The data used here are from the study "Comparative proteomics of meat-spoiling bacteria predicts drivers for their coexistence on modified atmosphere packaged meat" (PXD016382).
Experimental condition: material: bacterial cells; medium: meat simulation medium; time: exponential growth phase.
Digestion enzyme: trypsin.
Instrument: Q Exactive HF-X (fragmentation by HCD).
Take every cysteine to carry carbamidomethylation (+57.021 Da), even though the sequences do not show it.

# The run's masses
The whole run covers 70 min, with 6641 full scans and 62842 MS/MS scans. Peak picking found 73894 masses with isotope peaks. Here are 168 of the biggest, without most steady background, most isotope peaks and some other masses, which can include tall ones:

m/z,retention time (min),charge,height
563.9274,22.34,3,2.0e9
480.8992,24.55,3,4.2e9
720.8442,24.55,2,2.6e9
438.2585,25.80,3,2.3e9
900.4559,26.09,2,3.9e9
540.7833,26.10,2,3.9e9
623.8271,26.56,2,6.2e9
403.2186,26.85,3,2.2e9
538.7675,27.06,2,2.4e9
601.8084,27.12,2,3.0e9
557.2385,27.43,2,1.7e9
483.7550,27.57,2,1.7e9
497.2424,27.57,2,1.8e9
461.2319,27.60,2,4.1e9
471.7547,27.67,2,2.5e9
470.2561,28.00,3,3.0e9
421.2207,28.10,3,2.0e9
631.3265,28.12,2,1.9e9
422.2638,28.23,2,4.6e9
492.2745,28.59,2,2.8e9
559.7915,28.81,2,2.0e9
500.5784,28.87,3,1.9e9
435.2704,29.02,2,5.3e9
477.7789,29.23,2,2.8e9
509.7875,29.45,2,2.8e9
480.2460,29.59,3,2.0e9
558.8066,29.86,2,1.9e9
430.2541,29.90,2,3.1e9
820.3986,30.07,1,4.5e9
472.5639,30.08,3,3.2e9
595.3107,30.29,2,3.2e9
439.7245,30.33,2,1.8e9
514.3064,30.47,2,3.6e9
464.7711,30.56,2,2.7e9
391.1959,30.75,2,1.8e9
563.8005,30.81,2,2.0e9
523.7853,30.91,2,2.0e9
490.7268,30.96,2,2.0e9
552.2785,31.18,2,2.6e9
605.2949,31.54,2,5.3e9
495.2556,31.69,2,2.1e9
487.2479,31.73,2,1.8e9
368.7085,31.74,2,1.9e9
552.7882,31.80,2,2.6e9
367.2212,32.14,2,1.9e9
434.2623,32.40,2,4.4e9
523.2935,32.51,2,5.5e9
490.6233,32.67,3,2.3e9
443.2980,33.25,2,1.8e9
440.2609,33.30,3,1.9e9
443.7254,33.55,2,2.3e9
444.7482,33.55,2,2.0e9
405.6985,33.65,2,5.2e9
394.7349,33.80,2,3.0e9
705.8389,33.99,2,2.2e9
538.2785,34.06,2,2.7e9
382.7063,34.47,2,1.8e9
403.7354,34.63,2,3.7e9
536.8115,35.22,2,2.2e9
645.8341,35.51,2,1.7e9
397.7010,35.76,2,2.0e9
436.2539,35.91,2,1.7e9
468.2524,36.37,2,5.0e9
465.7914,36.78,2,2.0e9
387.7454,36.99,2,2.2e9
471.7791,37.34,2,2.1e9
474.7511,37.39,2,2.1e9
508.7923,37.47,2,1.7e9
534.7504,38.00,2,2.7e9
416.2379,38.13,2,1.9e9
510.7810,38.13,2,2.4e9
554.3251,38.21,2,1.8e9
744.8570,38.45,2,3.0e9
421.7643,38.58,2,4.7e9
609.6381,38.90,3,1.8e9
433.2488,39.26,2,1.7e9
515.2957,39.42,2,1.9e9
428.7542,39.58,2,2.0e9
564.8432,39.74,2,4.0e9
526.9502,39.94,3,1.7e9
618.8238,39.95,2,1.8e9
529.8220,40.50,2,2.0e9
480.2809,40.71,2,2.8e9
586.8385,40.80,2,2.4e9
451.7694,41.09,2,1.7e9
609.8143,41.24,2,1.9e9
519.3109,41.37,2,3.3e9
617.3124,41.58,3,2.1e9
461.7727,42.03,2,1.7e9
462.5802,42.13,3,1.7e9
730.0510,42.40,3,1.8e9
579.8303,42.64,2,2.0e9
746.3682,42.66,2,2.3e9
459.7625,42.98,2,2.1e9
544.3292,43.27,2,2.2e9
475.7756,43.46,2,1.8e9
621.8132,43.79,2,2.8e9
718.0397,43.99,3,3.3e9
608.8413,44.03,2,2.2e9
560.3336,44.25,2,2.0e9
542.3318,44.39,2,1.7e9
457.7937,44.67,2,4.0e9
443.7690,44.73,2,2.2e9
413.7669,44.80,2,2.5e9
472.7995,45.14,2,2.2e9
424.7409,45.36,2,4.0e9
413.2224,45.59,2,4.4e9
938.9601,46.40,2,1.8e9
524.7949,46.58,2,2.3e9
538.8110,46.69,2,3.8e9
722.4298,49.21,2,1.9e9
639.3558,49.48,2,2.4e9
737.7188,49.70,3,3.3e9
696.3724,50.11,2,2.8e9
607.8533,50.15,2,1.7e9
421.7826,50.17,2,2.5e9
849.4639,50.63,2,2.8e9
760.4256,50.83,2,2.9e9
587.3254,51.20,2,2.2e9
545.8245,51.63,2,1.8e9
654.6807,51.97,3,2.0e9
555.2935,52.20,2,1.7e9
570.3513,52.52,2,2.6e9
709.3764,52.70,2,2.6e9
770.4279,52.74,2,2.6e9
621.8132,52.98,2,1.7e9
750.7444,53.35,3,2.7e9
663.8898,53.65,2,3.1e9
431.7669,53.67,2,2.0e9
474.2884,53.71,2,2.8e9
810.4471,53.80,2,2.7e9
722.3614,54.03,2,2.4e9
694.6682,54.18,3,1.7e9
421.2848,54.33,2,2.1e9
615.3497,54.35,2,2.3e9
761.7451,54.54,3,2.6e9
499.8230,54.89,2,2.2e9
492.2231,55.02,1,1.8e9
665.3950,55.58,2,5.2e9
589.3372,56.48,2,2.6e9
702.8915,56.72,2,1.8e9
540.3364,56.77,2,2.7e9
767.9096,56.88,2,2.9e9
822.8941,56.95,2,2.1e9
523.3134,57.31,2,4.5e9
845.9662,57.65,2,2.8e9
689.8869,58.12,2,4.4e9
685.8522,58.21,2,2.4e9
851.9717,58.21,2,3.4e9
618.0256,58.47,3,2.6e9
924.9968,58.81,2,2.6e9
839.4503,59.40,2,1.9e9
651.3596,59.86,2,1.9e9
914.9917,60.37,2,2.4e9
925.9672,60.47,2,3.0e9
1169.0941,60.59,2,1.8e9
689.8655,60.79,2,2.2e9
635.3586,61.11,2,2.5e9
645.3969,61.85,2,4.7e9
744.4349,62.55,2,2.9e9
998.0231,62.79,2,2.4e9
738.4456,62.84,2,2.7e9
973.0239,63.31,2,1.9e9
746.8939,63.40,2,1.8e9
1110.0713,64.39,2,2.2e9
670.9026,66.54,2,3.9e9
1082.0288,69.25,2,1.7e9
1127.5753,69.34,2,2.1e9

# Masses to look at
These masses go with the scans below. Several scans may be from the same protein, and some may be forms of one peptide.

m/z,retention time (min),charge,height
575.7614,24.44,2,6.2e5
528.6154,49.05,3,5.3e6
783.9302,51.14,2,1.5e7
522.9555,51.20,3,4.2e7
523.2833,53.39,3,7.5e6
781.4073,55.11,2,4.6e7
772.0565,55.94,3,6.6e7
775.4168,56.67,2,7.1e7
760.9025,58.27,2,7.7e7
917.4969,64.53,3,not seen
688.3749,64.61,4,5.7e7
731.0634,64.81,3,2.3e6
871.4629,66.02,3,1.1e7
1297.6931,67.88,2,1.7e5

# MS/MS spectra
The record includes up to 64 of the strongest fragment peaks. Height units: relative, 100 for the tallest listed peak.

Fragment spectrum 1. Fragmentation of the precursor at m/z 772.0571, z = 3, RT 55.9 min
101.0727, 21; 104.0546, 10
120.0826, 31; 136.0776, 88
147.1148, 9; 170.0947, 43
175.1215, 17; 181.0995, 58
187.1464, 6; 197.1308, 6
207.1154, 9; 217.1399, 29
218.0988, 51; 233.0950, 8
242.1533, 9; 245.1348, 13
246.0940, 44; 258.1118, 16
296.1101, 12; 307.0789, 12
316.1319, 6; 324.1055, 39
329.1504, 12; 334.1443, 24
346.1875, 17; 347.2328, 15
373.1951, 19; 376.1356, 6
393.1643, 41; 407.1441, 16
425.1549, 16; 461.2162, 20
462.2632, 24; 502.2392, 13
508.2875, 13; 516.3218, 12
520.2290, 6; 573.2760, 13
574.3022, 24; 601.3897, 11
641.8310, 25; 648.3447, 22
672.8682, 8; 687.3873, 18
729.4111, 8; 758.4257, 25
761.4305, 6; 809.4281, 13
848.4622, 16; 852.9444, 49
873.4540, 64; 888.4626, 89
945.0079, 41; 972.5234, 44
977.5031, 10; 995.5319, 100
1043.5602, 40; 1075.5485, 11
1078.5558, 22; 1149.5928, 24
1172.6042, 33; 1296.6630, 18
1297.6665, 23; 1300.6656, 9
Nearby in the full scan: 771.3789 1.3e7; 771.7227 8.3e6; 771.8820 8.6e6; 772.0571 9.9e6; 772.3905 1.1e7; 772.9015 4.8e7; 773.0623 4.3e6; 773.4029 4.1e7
Interpretation: YCTIASCITLDVERDELVR selected as M+1
Assignment confidence: 0.99
Protein: Cyclic di-AMP binding protein CbpA (cbpA, A0AAW9JZP9)
Fragment assignments: y17^2 (995.5319), y15^2 (888.4626), imm(Y) (136.0776), y14^2 (852.9444), y16^2 (945.0079), b2 (324.1055), y1 (175.1215), b3-H2O (407.1441), b3 (425.1549), y8^2 (508.2875), y13^2 (809.4281), a2 (296.1101), y4 (516.3218), y18^2 (1075.5485), y12^2 (729.4111), y11^2 (672.8682), b4-H2O (520.2290)

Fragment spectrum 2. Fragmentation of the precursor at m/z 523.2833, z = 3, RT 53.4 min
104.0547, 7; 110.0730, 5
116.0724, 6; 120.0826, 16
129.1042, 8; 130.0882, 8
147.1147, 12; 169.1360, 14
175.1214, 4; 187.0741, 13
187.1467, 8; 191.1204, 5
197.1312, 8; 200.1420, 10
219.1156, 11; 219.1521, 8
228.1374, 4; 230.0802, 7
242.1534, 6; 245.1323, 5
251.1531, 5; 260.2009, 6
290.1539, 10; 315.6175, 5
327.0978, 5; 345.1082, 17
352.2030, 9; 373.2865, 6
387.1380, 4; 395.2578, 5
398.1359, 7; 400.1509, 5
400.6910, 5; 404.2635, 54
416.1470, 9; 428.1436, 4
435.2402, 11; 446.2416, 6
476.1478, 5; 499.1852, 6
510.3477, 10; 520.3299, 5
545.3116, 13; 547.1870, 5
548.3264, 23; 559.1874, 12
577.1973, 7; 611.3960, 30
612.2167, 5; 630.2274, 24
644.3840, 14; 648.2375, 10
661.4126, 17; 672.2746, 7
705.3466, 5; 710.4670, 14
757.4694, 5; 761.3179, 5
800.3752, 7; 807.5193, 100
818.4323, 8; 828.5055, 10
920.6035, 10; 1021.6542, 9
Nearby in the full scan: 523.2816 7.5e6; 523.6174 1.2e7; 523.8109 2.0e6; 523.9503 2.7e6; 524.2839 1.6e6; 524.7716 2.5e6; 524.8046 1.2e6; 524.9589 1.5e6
Interpretation: AN(deam)GGDMTLPVTHLLK
Assignment confidence: 0.98
Protein: Cyclic di-AMP binding protein CbpA (cbpA, A0AAW9JZP9)
Fragment assignments: y7 (807.5193), y7^2 (404.2635), y5 (611.3960), b7-H2O (630.2274), internal PVTHL (548.3264), internal N(deam)GGD (345.1082), internal PVTHLL (661.4126), internal PV-CO (169.1360), y6 (710.4670), b2 (187.0741), y1 (147.1147), internal PVTH (435.2402), y8 (920.6035), b7 (648.2375), y4 (510.3477), b5 (416.1470), y9 (1021.6542), internal THL (352.2030), internal PV (197.1312), y1-NH3 (130.0882), y1-H2O (129.1042), y3^2 (187.1467), internal N(deam)GG (230.0802), b5-H2O (398.1359), imm(M) (104.0547), y3 (373.2865), y2 (260.2009), internal HL (251.1531), b6 (547.1870), imm(H) (110.0730), b8 (761.3179), y7-H2O^2 (395.2578)

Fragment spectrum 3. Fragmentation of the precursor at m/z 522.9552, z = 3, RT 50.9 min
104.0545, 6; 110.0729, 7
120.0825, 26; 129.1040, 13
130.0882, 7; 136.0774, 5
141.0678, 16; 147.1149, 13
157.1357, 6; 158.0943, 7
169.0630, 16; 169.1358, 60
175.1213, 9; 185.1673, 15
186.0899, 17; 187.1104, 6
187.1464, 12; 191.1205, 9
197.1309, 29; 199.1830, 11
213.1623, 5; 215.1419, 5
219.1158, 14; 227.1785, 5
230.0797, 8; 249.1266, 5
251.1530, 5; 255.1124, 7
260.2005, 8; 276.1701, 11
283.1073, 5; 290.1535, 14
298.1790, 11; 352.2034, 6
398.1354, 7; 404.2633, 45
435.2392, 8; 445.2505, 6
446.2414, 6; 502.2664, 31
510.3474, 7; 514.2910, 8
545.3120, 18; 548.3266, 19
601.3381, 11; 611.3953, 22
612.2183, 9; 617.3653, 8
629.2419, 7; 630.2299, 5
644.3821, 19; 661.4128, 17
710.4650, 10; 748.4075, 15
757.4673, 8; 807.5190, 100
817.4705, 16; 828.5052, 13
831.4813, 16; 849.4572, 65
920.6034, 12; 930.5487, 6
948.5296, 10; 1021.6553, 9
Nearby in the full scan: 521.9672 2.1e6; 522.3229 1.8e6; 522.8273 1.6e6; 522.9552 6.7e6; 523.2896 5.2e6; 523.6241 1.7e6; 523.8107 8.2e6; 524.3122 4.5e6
Compared with scan 2, this peptide measures about 0.98 Da lighter. Shared peaks include scan 2's y3^2, y4, y5, y6, y7, y7^2, y8 and y9. Moved by the same mass: that scan's b2 to 186.0899.
Interpretation: ANGGDMTLPVTHLLK
Assignment confidence: 0.99
Protein: Cyclic di-AMP binding protein CbpA (cbpA, A0AAW9JZP9)
Fragment assignments: y7 (807.5190), y7^2 (404.2633), y5 (611.3953), internal PVTHL (548.3266), b2 (186.0899), internal PVTHLL (661.4128), b2-NH3 (169.0630), y14^2 (748.4075), y1-H2O (129.1040), y1 (147.1149), y3^2 (187.1464), y8 (920.6034), internal PVT (298.1790), y6 (710.4650), y9 (1021.6553), internal PVTH (435.2392), internal GGD (230.0797), y2 (260.2005), imm(H) (110.0729), y4 (510.3474), b5-NH3 (398.1354), y1-NH3 (130.0882), b7-H2O (629.2419), a2 (158.0943), internal THL (352.2034), imm(M) (104.0545), b4-NH3 (283.1073), b7-NH3 (630.2299)
Probably mixed in: FAALVVVGDR/2 at m/z 523.81, with y1 (175.1213), b2 (219.1158), b3 (290.1535), y4 (446.2414), y5 (545.3120), y6 (644.3821), b8 (757.4673), y8 (828.5052)

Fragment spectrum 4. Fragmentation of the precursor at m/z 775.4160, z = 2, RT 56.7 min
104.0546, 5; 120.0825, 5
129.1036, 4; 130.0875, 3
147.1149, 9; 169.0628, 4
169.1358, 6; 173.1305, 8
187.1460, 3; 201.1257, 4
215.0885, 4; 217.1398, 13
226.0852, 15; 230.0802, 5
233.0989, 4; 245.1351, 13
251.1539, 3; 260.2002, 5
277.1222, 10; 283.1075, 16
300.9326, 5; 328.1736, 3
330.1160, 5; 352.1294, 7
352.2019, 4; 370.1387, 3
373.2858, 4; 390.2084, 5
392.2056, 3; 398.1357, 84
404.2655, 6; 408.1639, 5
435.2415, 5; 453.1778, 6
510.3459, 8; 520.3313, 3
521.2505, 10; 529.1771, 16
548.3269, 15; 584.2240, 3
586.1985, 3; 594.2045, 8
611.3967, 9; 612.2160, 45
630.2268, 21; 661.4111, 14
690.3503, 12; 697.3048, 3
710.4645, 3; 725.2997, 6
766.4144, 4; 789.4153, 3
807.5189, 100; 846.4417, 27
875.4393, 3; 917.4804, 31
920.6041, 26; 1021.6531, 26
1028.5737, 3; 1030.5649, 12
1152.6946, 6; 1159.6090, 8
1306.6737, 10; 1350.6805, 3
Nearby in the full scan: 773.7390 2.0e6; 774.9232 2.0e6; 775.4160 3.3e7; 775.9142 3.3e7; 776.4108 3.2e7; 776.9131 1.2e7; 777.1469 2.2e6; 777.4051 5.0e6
Relative to scan 3, the neutral mass is about 17.03 Da lighter. Shared peaks include scan 3's y2, y4, y5, y6, y7, y7^2, y8 and y9. Shifted by that mass: scan 3's b2 to 169.0628.
Interpretation: AN(-nh3)GGDMTLPVTHLLK
Assignment confidence: 0.75
Next best: something else (0.25)
Protein: Cyclic di-AMP binding protein CbpA (cbpA, A0AAW9JZP9), if the peptide is right
Fragment assignments: y7 (807.5189), b5 (398.1357), b7-H2O (612.2160), y8 (920.6041), y9 (1021.6531), b7 (630.2268), b6 (529.1771), b4 (283.1075), internal PVTHL (548.3269), b3 (226.0852), internal PVTHLL (661.4111), y5 (611.3967), y1 (147.1149), internal VT-CO (173.1305), y4 (510.3459), y10 (1152.6946), y7^2 (404.2655), b8-H2O (725.2997), internal PVTH (435.2415), internal GGD (230.0802), y2 (260.2002), imm(M) (104.0546), internal MT-H2O (215.0885), y3 (373.2858), internal VT (201.1257), b2 (169.0628), internal MT (233.0989), internal THL (352.2019), y1-H2O (129.1036), parent-H2O^2 (766.4144), y1-NH3 (130.0875), a5 (370.1387), y6 (710.4645), internal HL (251.1539)

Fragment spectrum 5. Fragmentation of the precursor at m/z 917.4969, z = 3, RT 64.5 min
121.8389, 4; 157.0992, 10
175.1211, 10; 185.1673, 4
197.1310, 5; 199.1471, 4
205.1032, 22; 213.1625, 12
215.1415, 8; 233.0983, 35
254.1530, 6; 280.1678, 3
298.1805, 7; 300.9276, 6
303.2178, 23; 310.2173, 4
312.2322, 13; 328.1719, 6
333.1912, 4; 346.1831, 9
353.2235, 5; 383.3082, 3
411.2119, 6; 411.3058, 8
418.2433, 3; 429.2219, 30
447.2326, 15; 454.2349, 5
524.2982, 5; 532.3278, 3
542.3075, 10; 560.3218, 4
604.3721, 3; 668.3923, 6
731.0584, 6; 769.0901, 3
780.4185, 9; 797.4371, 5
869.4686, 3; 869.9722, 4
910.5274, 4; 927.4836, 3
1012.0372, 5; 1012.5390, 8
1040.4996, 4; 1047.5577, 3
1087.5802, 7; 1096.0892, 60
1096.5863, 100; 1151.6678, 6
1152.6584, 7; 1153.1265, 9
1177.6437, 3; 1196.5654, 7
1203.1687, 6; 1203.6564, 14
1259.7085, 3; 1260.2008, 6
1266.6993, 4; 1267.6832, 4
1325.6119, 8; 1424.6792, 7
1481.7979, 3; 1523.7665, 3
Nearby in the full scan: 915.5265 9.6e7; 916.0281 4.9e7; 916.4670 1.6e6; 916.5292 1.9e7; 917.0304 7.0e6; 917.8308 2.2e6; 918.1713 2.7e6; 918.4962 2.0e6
Interpretation: TMITLPAGIDQETLDQIIEHLDKR
Assignment confidence: 0.99
Protein: Cyclic di-AMP binding protein CbpA (cbpA, A0AAW9JZP9)
Fragment assignments: y19^2+i (1096.5863), y19^2 (1096.0892), b2 (233.0983), b4-H2O (429.2219), y2 (303.2178), a2 (205.1032), b4 (447.2326), y1 (175.1211), b5-H2O (542.3075), b3 (346.1831), y17^2+i (1012.5390), internal IT (215.1415), y19-NH3^2 (1087.5802), y5 (668.3923), y9 (1151.6678), b3-H2O (328.1719), internal PAGID (454.2349), y17^2 (1012.0372), y6 (797.4371), internal IT-H2O (197.1310), b5 (560.3218), y7 (910.5274), y10 (1266.6993), y14^2+i (869.9722), y18^2 (1047.5577), y3 (418.2433), y14^2 (869.4686)
Probably mixed in: VLVVVESDNDFATLSAR/2 at m/z 918.00, with b2 (213.1625), b3 (312.2322), y3 (333.1912), y11 (1196.5654), y12 (1325.6119), y13 (1424.6792)

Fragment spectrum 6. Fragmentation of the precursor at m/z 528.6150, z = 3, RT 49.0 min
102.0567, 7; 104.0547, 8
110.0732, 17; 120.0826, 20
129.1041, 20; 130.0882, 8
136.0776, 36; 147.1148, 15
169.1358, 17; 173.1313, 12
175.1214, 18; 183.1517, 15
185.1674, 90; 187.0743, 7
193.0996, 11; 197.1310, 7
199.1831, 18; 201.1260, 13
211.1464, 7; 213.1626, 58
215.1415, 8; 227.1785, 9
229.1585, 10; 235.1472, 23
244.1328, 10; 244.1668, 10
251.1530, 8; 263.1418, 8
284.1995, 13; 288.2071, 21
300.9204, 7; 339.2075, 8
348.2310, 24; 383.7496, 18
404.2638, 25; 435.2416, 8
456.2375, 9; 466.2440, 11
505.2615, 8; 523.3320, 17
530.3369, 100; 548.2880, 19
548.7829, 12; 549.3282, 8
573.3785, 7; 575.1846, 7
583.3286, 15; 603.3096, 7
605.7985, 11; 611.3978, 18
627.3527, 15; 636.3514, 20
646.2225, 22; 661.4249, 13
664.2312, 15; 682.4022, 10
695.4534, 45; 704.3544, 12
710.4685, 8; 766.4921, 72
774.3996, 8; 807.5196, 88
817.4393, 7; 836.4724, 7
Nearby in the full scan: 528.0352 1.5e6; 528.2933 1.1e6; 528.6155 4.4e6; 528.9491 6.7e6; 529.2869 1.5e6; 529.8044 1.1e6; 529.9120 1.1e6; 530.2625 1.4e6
Relative to scan 2, this peptide measures about 16.00 Da heavier. Recurring here: scan 2's b2, y1, y5, y6, y7 and y7^2. Shifted by that mass: scan 2's b7 to 664.2312.
Interpretation: AN(deam)GGDM(ox)TLPVTHLLK
Assignment confidence: 0.90
Protein: Cyclic di-AMP binding protein CbpA (cbpA, A0AAW9JZP9)
Fragment assignments: y7 (807.5196), y7^2 (404.2638), b7-H2O (646.2225), y1-H2O (129.1041), y5 (611.3978), imm(H) (110.0732), b7 (664.2312), y1 (147.1148), imm(M) (104.0547), y1-NH3 (130.0882), y6 (710.4685), b2 (187.0743)

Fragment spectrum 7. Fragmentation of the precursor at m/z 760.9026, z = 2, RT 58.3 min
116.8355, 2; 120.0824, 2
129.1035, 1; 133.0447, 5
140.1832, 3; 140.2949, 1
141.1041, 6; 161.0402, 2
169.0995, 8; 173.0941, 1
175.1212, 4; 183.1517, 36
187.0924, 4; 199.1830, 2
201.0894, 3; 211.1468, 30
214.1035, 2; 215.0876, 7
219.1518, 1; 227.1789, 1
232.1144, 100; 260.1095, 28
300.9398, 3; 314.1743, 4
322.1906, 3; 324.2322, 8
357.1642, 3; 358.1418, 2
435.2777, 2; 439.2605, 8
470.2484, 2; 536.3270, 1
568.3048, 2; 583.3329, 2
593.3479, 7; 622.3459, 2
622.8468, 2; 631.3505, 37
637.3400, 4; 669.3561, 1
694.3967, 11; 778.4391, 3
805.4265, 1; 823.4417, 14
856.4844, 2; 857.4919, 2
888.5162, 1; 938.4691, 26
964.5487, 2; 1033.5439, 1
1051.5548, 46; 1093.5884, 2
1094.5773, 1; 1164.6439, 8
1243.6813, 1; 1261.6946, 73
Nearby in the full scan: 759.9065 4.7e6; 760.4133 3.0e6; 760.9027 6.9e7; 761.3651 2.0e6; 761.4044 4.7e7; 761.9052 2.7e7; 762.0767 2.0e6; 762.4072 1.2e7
Interpretation: CVPILDETGTIFR
Assignment confidence: 0.99
Protein: Cyclic di-AMP binding protein CbpA (cbpA, A0AAW9JZP9)
Fragment assignments: a2 (232.1144), y11 (1261.6946), y9 (1051.5548), y11^2 (631.3505), internal PI-CO (183.1517), internal PI (211.1468), b2 (260.1095), y8 (938.4691), y7 (823.4417), y6 (694.3967), internal PIL (324.2322), y10 (1164.6439), internal PILD (439.2605), y5 (593.3479), a1 (133.0447), y1 (175.1212), y2 (322.1906), b3 (357.1642), internal PILDE (568.3048), imm(F) (120.0824), y11-H2O^2+i (622.8468), y11-H2O^2 (622.3459), internal IL-CO (199.1830), b4 (470.2484), y3 (435.2777), b5 (583.3329), y4 (536.3270), internal PILDET (669.3561), internal IL (227.1789), y9-H2O (1033.5439), y11-H2O (1243.6813), y7-H2O (805.4265)

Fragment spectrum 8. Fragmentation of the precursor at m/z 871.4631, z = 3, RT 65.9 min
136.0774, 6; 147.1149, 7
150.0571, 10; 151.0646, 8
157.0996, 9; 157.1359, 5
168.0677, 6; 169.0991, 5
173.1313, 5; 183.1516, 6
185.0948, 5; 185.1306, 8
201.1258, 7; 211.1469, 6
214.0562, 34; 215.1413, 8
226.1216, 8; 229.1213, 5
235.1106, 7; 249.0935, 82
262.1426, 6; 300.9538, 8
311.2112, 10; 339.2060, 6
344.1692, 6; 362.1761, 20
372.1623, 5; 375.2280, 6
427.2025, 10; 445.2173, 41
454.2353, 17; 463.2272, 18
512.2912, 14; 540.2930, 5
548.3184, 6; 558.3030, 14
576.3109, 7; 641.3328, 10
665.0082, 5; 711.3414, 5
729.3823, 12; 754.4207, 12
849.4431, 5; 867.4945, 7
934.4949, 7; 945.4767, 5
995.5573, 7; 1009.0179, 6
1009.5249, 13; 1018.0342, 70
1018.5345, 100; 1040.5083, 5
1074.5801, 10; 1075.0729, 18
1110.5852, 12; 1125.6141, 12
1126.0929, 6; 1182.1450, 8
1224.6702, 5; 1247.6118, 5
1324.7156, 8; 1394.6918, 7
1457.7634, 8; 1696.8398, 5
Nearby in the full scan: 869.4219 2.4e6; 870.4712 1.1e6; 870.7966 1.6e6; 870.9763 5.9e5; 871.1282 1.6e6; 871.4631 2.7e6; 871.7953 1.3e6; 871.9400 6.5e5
Interpretation: TM(ox)ITLPAGIDQETLDQIIEHLDK selected as M+2
Assignment confidence: 0.98
Protein: Cyclic di-AMP binding protein CbpA (cbpA, A0AAW9JZP9)
Fragment assignments: y18^2+i (1018.5345), b2 (249.0935), y18^2 (1018.0342), b4-H2O (445.2173), b3 (362.1761), b4 (463.2272), y19^2+i (1075.0729), internal PAGID (454.2353), b5-H2O (558.3030), y4 (512.2912), y18-NH3^2 (1009.5249), y6 (754.4207), y9 (1110.5852), y5 (641.3328), y19^2 (1074.5801), y11 (1324.7156), internal IT (215.1413), internal PAG (226.1216), internal ID-CO (201.1258), y8 (995.5573), b5 (576.3109), y7 (867.4945), y1 (147.1149), b3-H2O (344.1692), internal LPAG (339.2060), internal LP-CO (183.1516), y18-H2O^2 (1009.0179), a5 (548.3184), y3 (375.2280), internal LP (211.1469), y2 (262.1426), b2-CH4SO (185.0948), y14 (1696.8398), internal ID (229.1213), internal PA (169.0991)

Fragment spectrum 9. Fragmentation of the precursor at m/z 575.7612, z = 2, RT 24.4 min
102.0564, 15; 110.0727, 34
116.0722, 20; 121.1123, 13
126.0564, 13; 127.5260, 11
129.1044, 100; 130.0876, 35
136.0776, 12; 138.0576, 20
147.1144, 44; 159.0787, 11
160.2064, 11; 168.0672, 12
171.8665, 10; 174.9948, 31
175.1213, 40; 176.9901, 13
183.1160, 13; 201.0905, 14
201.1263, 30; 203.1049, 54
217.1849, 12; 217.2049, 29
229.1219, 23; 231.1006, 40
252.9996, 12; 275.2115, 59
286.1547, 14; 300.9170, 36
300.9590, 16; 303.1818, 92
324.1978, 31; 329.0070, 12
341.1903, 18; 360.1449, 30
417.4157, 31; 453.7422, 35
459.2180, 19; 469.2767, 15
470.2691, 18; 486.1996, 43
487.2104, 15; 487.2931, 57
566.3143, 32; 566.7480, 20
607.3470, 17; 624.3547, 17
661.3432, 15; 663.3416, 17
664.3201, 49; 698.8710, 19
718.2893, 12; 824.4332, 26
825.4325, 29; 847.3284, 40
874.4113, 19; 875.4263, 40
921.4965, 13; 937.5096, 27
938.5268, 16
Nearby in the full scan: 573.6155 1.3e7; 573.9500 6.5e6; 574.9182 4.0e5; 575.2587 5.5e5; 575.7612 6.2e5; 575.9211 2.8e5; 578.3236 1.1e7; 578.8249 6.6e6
Interpretation: not identified

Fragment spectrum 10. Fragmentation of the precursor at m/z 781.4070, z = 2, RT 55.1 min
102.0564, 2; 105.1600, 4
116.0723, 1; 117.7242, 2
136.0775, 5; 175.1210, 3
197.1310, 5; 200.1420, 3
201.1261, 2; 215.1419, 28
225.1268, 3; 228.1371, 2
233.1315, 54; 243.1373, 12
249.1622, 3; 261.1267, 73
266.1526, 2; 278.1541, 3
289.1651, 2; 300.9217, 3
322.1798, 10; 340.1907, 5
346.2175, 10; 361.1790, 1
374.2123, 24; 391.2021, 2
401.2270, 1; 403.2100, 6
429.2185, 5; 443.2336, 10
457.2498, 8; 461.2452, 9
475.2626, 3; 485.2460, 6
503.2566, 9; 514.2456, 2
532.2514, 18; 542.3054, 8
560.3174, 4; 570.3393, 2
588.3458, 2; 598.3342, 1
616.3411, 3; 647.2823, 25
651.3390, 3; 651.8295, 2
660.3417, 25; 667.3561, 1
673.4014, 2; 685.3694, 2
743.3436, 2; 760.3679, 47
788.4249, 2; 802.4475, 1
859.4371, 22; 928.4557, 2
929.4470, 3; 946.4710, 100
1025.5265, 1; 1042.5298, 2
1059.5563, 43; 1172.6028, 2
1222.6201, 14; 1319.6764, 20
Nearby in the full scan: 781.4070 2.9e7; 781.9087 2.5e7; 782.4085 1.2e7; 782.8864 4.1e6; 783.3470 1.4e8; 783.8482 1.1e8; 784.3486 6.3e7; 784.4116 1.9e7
Interpretation: ELPYISVLDENNR
Assignment confidence: 0.99
Protein: Cyclic di-AMP binding protein CbpA (cbpA, A0AAW9JZP9)
Fragment assignments: y8 (946.4710), internal PY (261.1267), internal PY-CO (233.1315), y6 (760.3679), y9 (1059.5563), a2 (215.1419), y5 (647.2823), y11^2 (660.3417), internal LPY (374.2123), y7 (859.4371), y11 (1319.6764), y4 (532.2514), y10 (1222.6201), b2 (243.1373), b3-H2O (322.1798), internal PYIS (461.2452), b4 (503.2566), b4-H2O (485.2460), y3 (403.2100), imm(Y) (136.0775), b3 (340.1907), internal PYISV (560.3174), y11-H2O^2 (651.3390), a4 (475.2626), b2-H2O (225.1268), b5 (616.3411), y8-NH3 (929.4470), y1 (175.1210), y11-NH3^2 (651.8295), y8-H2O (928.4557), y2 (289.1651), a5 (588.3458), internal PYISVL (673.4014), y6-NH3 (743.3436), internal IS (201.1261), a1 (102.0564), y9-NH3 (1042.5298), b6-H2O (685.3694), y4-H2O (514.2456), b5-H2O (598.3342), b7 (802.4475)

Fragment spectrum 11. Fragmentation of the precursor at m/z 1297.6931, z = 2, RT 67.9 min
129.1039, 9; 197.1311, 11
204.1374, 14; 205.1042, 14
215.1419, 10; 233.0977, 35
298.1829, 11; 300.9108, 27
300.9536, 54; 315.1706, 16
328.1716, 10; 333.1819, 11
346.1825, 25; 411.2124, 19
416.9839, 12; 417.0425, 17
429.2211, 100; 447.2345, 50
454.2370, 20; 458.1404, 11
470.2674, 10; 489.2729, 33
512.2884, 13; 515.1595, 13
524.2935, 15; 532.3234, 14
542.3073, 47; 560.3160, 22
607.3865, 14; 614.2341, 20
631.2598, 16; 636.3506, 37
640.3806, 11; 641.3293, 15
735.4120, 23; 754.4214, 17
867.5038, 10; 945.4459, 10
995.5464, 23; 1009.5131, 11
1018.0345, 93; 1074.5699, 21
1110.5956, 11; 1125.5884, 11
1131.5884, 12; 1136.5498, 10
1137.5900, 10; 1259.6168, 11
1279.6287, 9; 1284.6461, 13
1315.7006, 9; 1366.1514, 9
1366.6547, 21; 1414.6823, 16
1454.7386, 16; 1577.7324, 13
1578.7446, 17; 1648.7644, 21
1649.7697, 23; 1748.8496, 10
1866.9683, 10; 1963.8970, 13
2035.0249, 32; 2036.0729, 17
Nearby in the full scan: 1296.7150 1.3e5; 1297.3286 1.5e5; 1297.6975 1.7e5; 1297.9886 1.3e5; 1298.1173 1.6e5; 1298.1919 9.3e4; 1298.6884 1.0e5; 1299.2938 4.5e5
Relative to scan 5, this peptide measures about 156.10 Da lighter. Shared peaks include scan 5's b2, b3, b4 and b5. Shifted by that mass, divided by the ion's charge: that scan's y5 to 512.2884 (y4 here), y6 to 641.3293 (y5 here), y7 to 754.4214 (y6 here), y10 to 1110.5956 (y9 here), y19^2 to 1018.0345 (y18^2 here).
Interpretation: TMITLPAGIDQETLDQIIEHLDK
Assignment confidence: 0.99
Protein: Cyclic di-AMP binding protein CbpA (cbpA, A0AAW9JZP9)
Fragment assignments: b4-H2O (429.2211), y18^2 (1018.0345), b4 (447.2345), b5-H2O (542.3073), b2 (233.0977), y18 (2035.0249), b3 (346.1825), y8 (995.5464), b5 (560.3160), y19^2 (1074.5699), internal PAGID (454.2370), y6 (754.4214), y5 (641.3293), a5 (532.3234), a2 (205.1042), y4 (512.2884), y18-NH3^2 (1009.5131), internal IT-H2O (197.1311), y9 (1110.5956), internal LDQI (470.2674), y16 (1866.9683), y7 (867.5038), b3-H2O (328.1716), internal IT (215.1419), y1-H2O (129.1039)

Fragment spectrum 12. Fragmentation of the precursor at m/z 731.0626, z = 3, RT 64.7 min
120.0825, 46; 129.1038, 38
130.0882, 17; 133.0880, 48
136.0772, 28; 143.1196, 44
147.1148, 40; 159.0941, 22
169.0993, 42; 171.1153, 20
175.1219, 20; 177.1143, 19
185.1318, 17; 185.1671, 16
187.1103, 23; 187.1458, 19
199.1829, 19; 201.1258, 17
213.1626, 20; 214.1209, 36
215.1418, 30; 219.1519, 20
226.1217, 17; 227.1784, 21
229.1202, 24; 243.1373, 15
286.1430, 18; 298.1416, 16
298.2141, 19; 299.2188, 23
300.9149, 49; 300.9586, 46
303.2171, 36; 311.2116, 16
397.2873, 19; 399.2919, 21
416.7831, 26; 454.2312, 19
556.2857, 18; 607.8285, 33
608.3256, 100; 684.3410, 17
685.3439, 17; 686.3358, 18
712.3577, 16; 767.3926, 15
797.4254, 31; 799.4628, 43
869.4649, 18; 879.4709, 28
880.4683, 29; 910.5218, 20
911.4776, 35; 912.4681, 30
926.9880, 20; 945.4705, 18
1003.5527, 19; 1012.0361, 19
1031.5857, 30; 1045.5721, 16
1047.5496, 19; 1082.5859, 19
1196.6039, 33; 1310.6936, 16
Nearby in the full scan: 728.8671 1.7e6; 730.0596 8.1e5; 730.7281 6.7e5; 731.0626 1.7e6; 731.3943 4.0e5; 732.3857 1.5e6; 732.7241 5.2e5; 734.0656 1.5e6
Compared with scan 5, this peptide measures about 559.30 Da lighter. Shared peaks include scan 5's y1, y2, y6, y7, y14^2, y17^2 and y18^2.
Interpretation: PAGIDQETLDQIIEHLDKR
Assignment confidence: 0.99
Protein: Cyclic di-AMP binding protein CbpA (cbpA, A0AAW9JZP9)
Fragment assignments: b2 (169.0993), y2 (303.2171), y6 (797.4254), y7 (910.5218), y15^2 (926.9880), y1 (175.1219), y18^2 (1047.5496), y17^2 (1012.0361), b5 (454.2312), y14^2 (869.4649), b3 (226.1217)

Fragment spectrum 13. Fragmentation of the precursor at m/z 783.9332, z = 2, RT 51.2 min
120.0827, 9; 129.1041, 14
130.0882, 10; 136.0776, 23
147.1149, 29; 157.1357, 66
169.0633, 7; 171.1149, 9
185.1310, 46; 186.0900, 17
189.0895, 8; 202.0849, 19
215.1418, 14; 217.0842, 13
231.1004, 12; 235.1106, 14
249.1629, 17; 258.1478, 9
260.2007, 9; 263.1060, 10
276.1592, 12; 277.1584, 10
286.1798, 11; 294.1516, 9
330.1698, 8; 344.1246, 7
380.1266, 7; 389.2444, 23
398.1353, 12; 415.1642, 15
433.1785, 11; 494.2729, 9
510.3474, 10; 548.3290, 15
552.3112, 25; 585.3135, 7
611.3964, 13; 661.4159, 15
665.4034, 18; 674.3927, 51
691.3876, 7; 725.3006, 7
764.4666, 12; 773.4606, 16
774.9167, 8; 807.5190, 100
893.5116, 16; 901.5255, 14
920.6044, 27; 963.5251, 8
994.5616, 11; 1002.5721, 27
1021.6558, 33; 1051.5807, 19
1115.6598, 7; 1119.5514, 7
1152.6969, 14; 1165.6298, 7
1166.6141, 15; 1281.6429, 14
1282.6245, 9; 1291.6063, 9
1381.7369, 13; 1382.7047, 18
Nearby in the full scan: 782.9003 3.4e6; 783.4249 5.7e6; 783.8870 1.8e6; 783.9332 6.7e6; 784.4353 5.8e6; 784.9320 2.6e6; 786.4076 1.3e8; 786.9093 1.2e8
Same neutral mass as scan 3, in a different charge state and at about the same time. Recurring here: scan 3's b2, y1, y2, y4, y5, y7, y8 and y9.
Interpretation: ANGGDMTLPVTHLLK
Assignment confidence: 0.99
Protein: Cyclic di-AMP binding protein CbpA (cbpA, A0AAW9JZP9)
Fragment assignments: y7 (807.5190), y9 (1021.6558), y1 (147.1149), y8 (920.6044), b2 (186.0900), internal PVTHLL (661.4159), b5 (415.1642), internal PVTHL (548.3290), y10 (1152.6969), y1-H2O (129.1041), y5 (611.3964), b5-NH3 (398.1353), y4 (510.3474), y1-NH3 (130.0882), y2 (260.2007), y13^2 (691.3876), b2-NH3 (169.0633), internal NGGD (344.1246)
Probably mixed in: ALTDNGTEVLYLEK/2 at m/z 783.42, with b2 (185.1310), y2 (276.1592), b3 (286.1798), y3 (389.2444), y4 (552.3112), y6 (764.4666), y7 (893.5116), y8 (994.5616), y9 (1051.5807), y10 (1165.6298)

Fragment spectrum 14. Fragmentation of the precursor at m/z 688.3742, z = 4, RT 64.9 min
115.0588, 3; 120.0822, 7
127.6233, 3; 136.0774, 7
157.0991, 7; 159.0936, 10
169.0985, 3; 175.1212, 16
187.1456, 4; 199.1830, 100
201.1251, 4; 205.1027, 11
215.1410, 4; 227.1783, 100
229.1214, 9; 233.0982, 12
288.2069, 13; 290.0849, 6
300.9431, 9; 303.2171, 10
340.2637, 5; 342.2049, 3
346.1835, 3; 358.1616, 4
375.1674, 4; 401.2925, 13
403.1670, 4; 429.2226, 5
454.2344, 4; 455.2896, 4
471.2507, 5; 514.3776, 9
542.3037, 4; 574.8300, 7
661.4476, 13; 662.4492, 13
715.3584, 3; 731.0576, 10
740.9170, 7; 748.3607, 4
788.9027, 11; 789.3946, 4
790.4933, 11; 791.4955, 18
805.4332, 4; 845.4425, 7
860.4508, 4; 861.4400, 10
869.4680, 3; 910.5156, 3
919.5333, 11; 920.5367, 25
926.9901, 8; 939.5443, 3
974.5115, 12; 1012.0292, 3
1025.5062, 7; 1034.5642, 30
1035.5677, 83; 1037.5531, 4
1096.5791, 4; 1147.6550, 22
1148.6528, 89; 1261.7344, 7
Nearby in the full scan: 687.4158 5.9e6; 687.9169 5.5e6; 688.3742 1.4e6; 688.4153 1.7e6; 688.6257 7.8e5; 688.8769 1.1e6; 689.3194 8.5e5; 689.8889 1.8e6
Same neutral mass as scan 5, in a different charge state and at about the same time. Shared peaks include that scan's b2, b3, y1, y2, y7, y14^2 and y17^2.
Interpretation: TMITLPAGIDQETLDQIIEHLDKR
Assignment confidence: 0.90
Protein: Cyclic di-AMP binding protein CbpA (cbpA, A0AAW9JZP9)
Fragment assignments: y1 (175.1212), b2 (233.0982), y16-H2O^2 (974.5115), a2 (205.1027), y2 (303.2171), y19^3 (731.0576), y15^2 (926.9901), y12^2 (740.9170), b4-H2O (429.2226), y13^2 (805.4332), b5-H2O (542.3037), y17^2 (1012.0292), y14^2 (869.4680), b3 (346.1835), y7 (910.5156)

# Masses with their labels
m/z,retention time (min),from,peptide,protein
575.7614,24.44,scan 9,unknown,-
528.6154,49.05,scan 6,AN(deam)GGDM(ox)TLPVTHLLK,cbpA
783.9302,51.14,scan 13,ANGGDMTLPVTHLLK,cbpA
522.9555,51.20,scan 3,ANGGDMTLPVTHLLK,cbpA
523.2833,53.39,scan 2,AN(deam)GGDMTLPVTHLLK,cbpA
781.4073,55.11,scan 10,ELPYISVLDENNR,cbpA
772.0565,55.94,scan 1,YCTIASCITLDVERDELVR selected as M+1,cbpA
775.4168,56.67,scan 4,AN(-nh3)GGDMTLPVTHLLK (uncertain),"cbpA, if the peptide is right"
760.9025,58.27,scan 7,CVPILDETGTIFR,cbpA
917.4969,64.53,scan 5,TMITLPAGIDQETLDQIIEHLDKR,cbpA
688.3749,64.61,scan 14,TMITLPAGIDQETLDQIIEHLDKR,cbpA
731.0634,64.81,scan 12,PAGIDQETLDQIIEHLDKR,cbpA
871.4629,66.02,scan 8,TM(ox)ITLPAGIDQETLDQIIEHLDK selected as M+2,cbpA
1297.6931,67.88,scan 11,TMITLPAGIDQETLDQIIEHLDK,cbpA

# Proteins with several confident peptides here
- Scans 1, 2, 3, 5, 6, 7, 8, 10, 11, 12, 13 and 14: 7 peptides of Cyclic di-AMP binding protein CbpA (cbpA, A0AAW9JZP9). These scans cover residues 36-48, 61-75, 96-108, 156-174 and 176-199 of its 214 residues. Scan 4 may belong here too.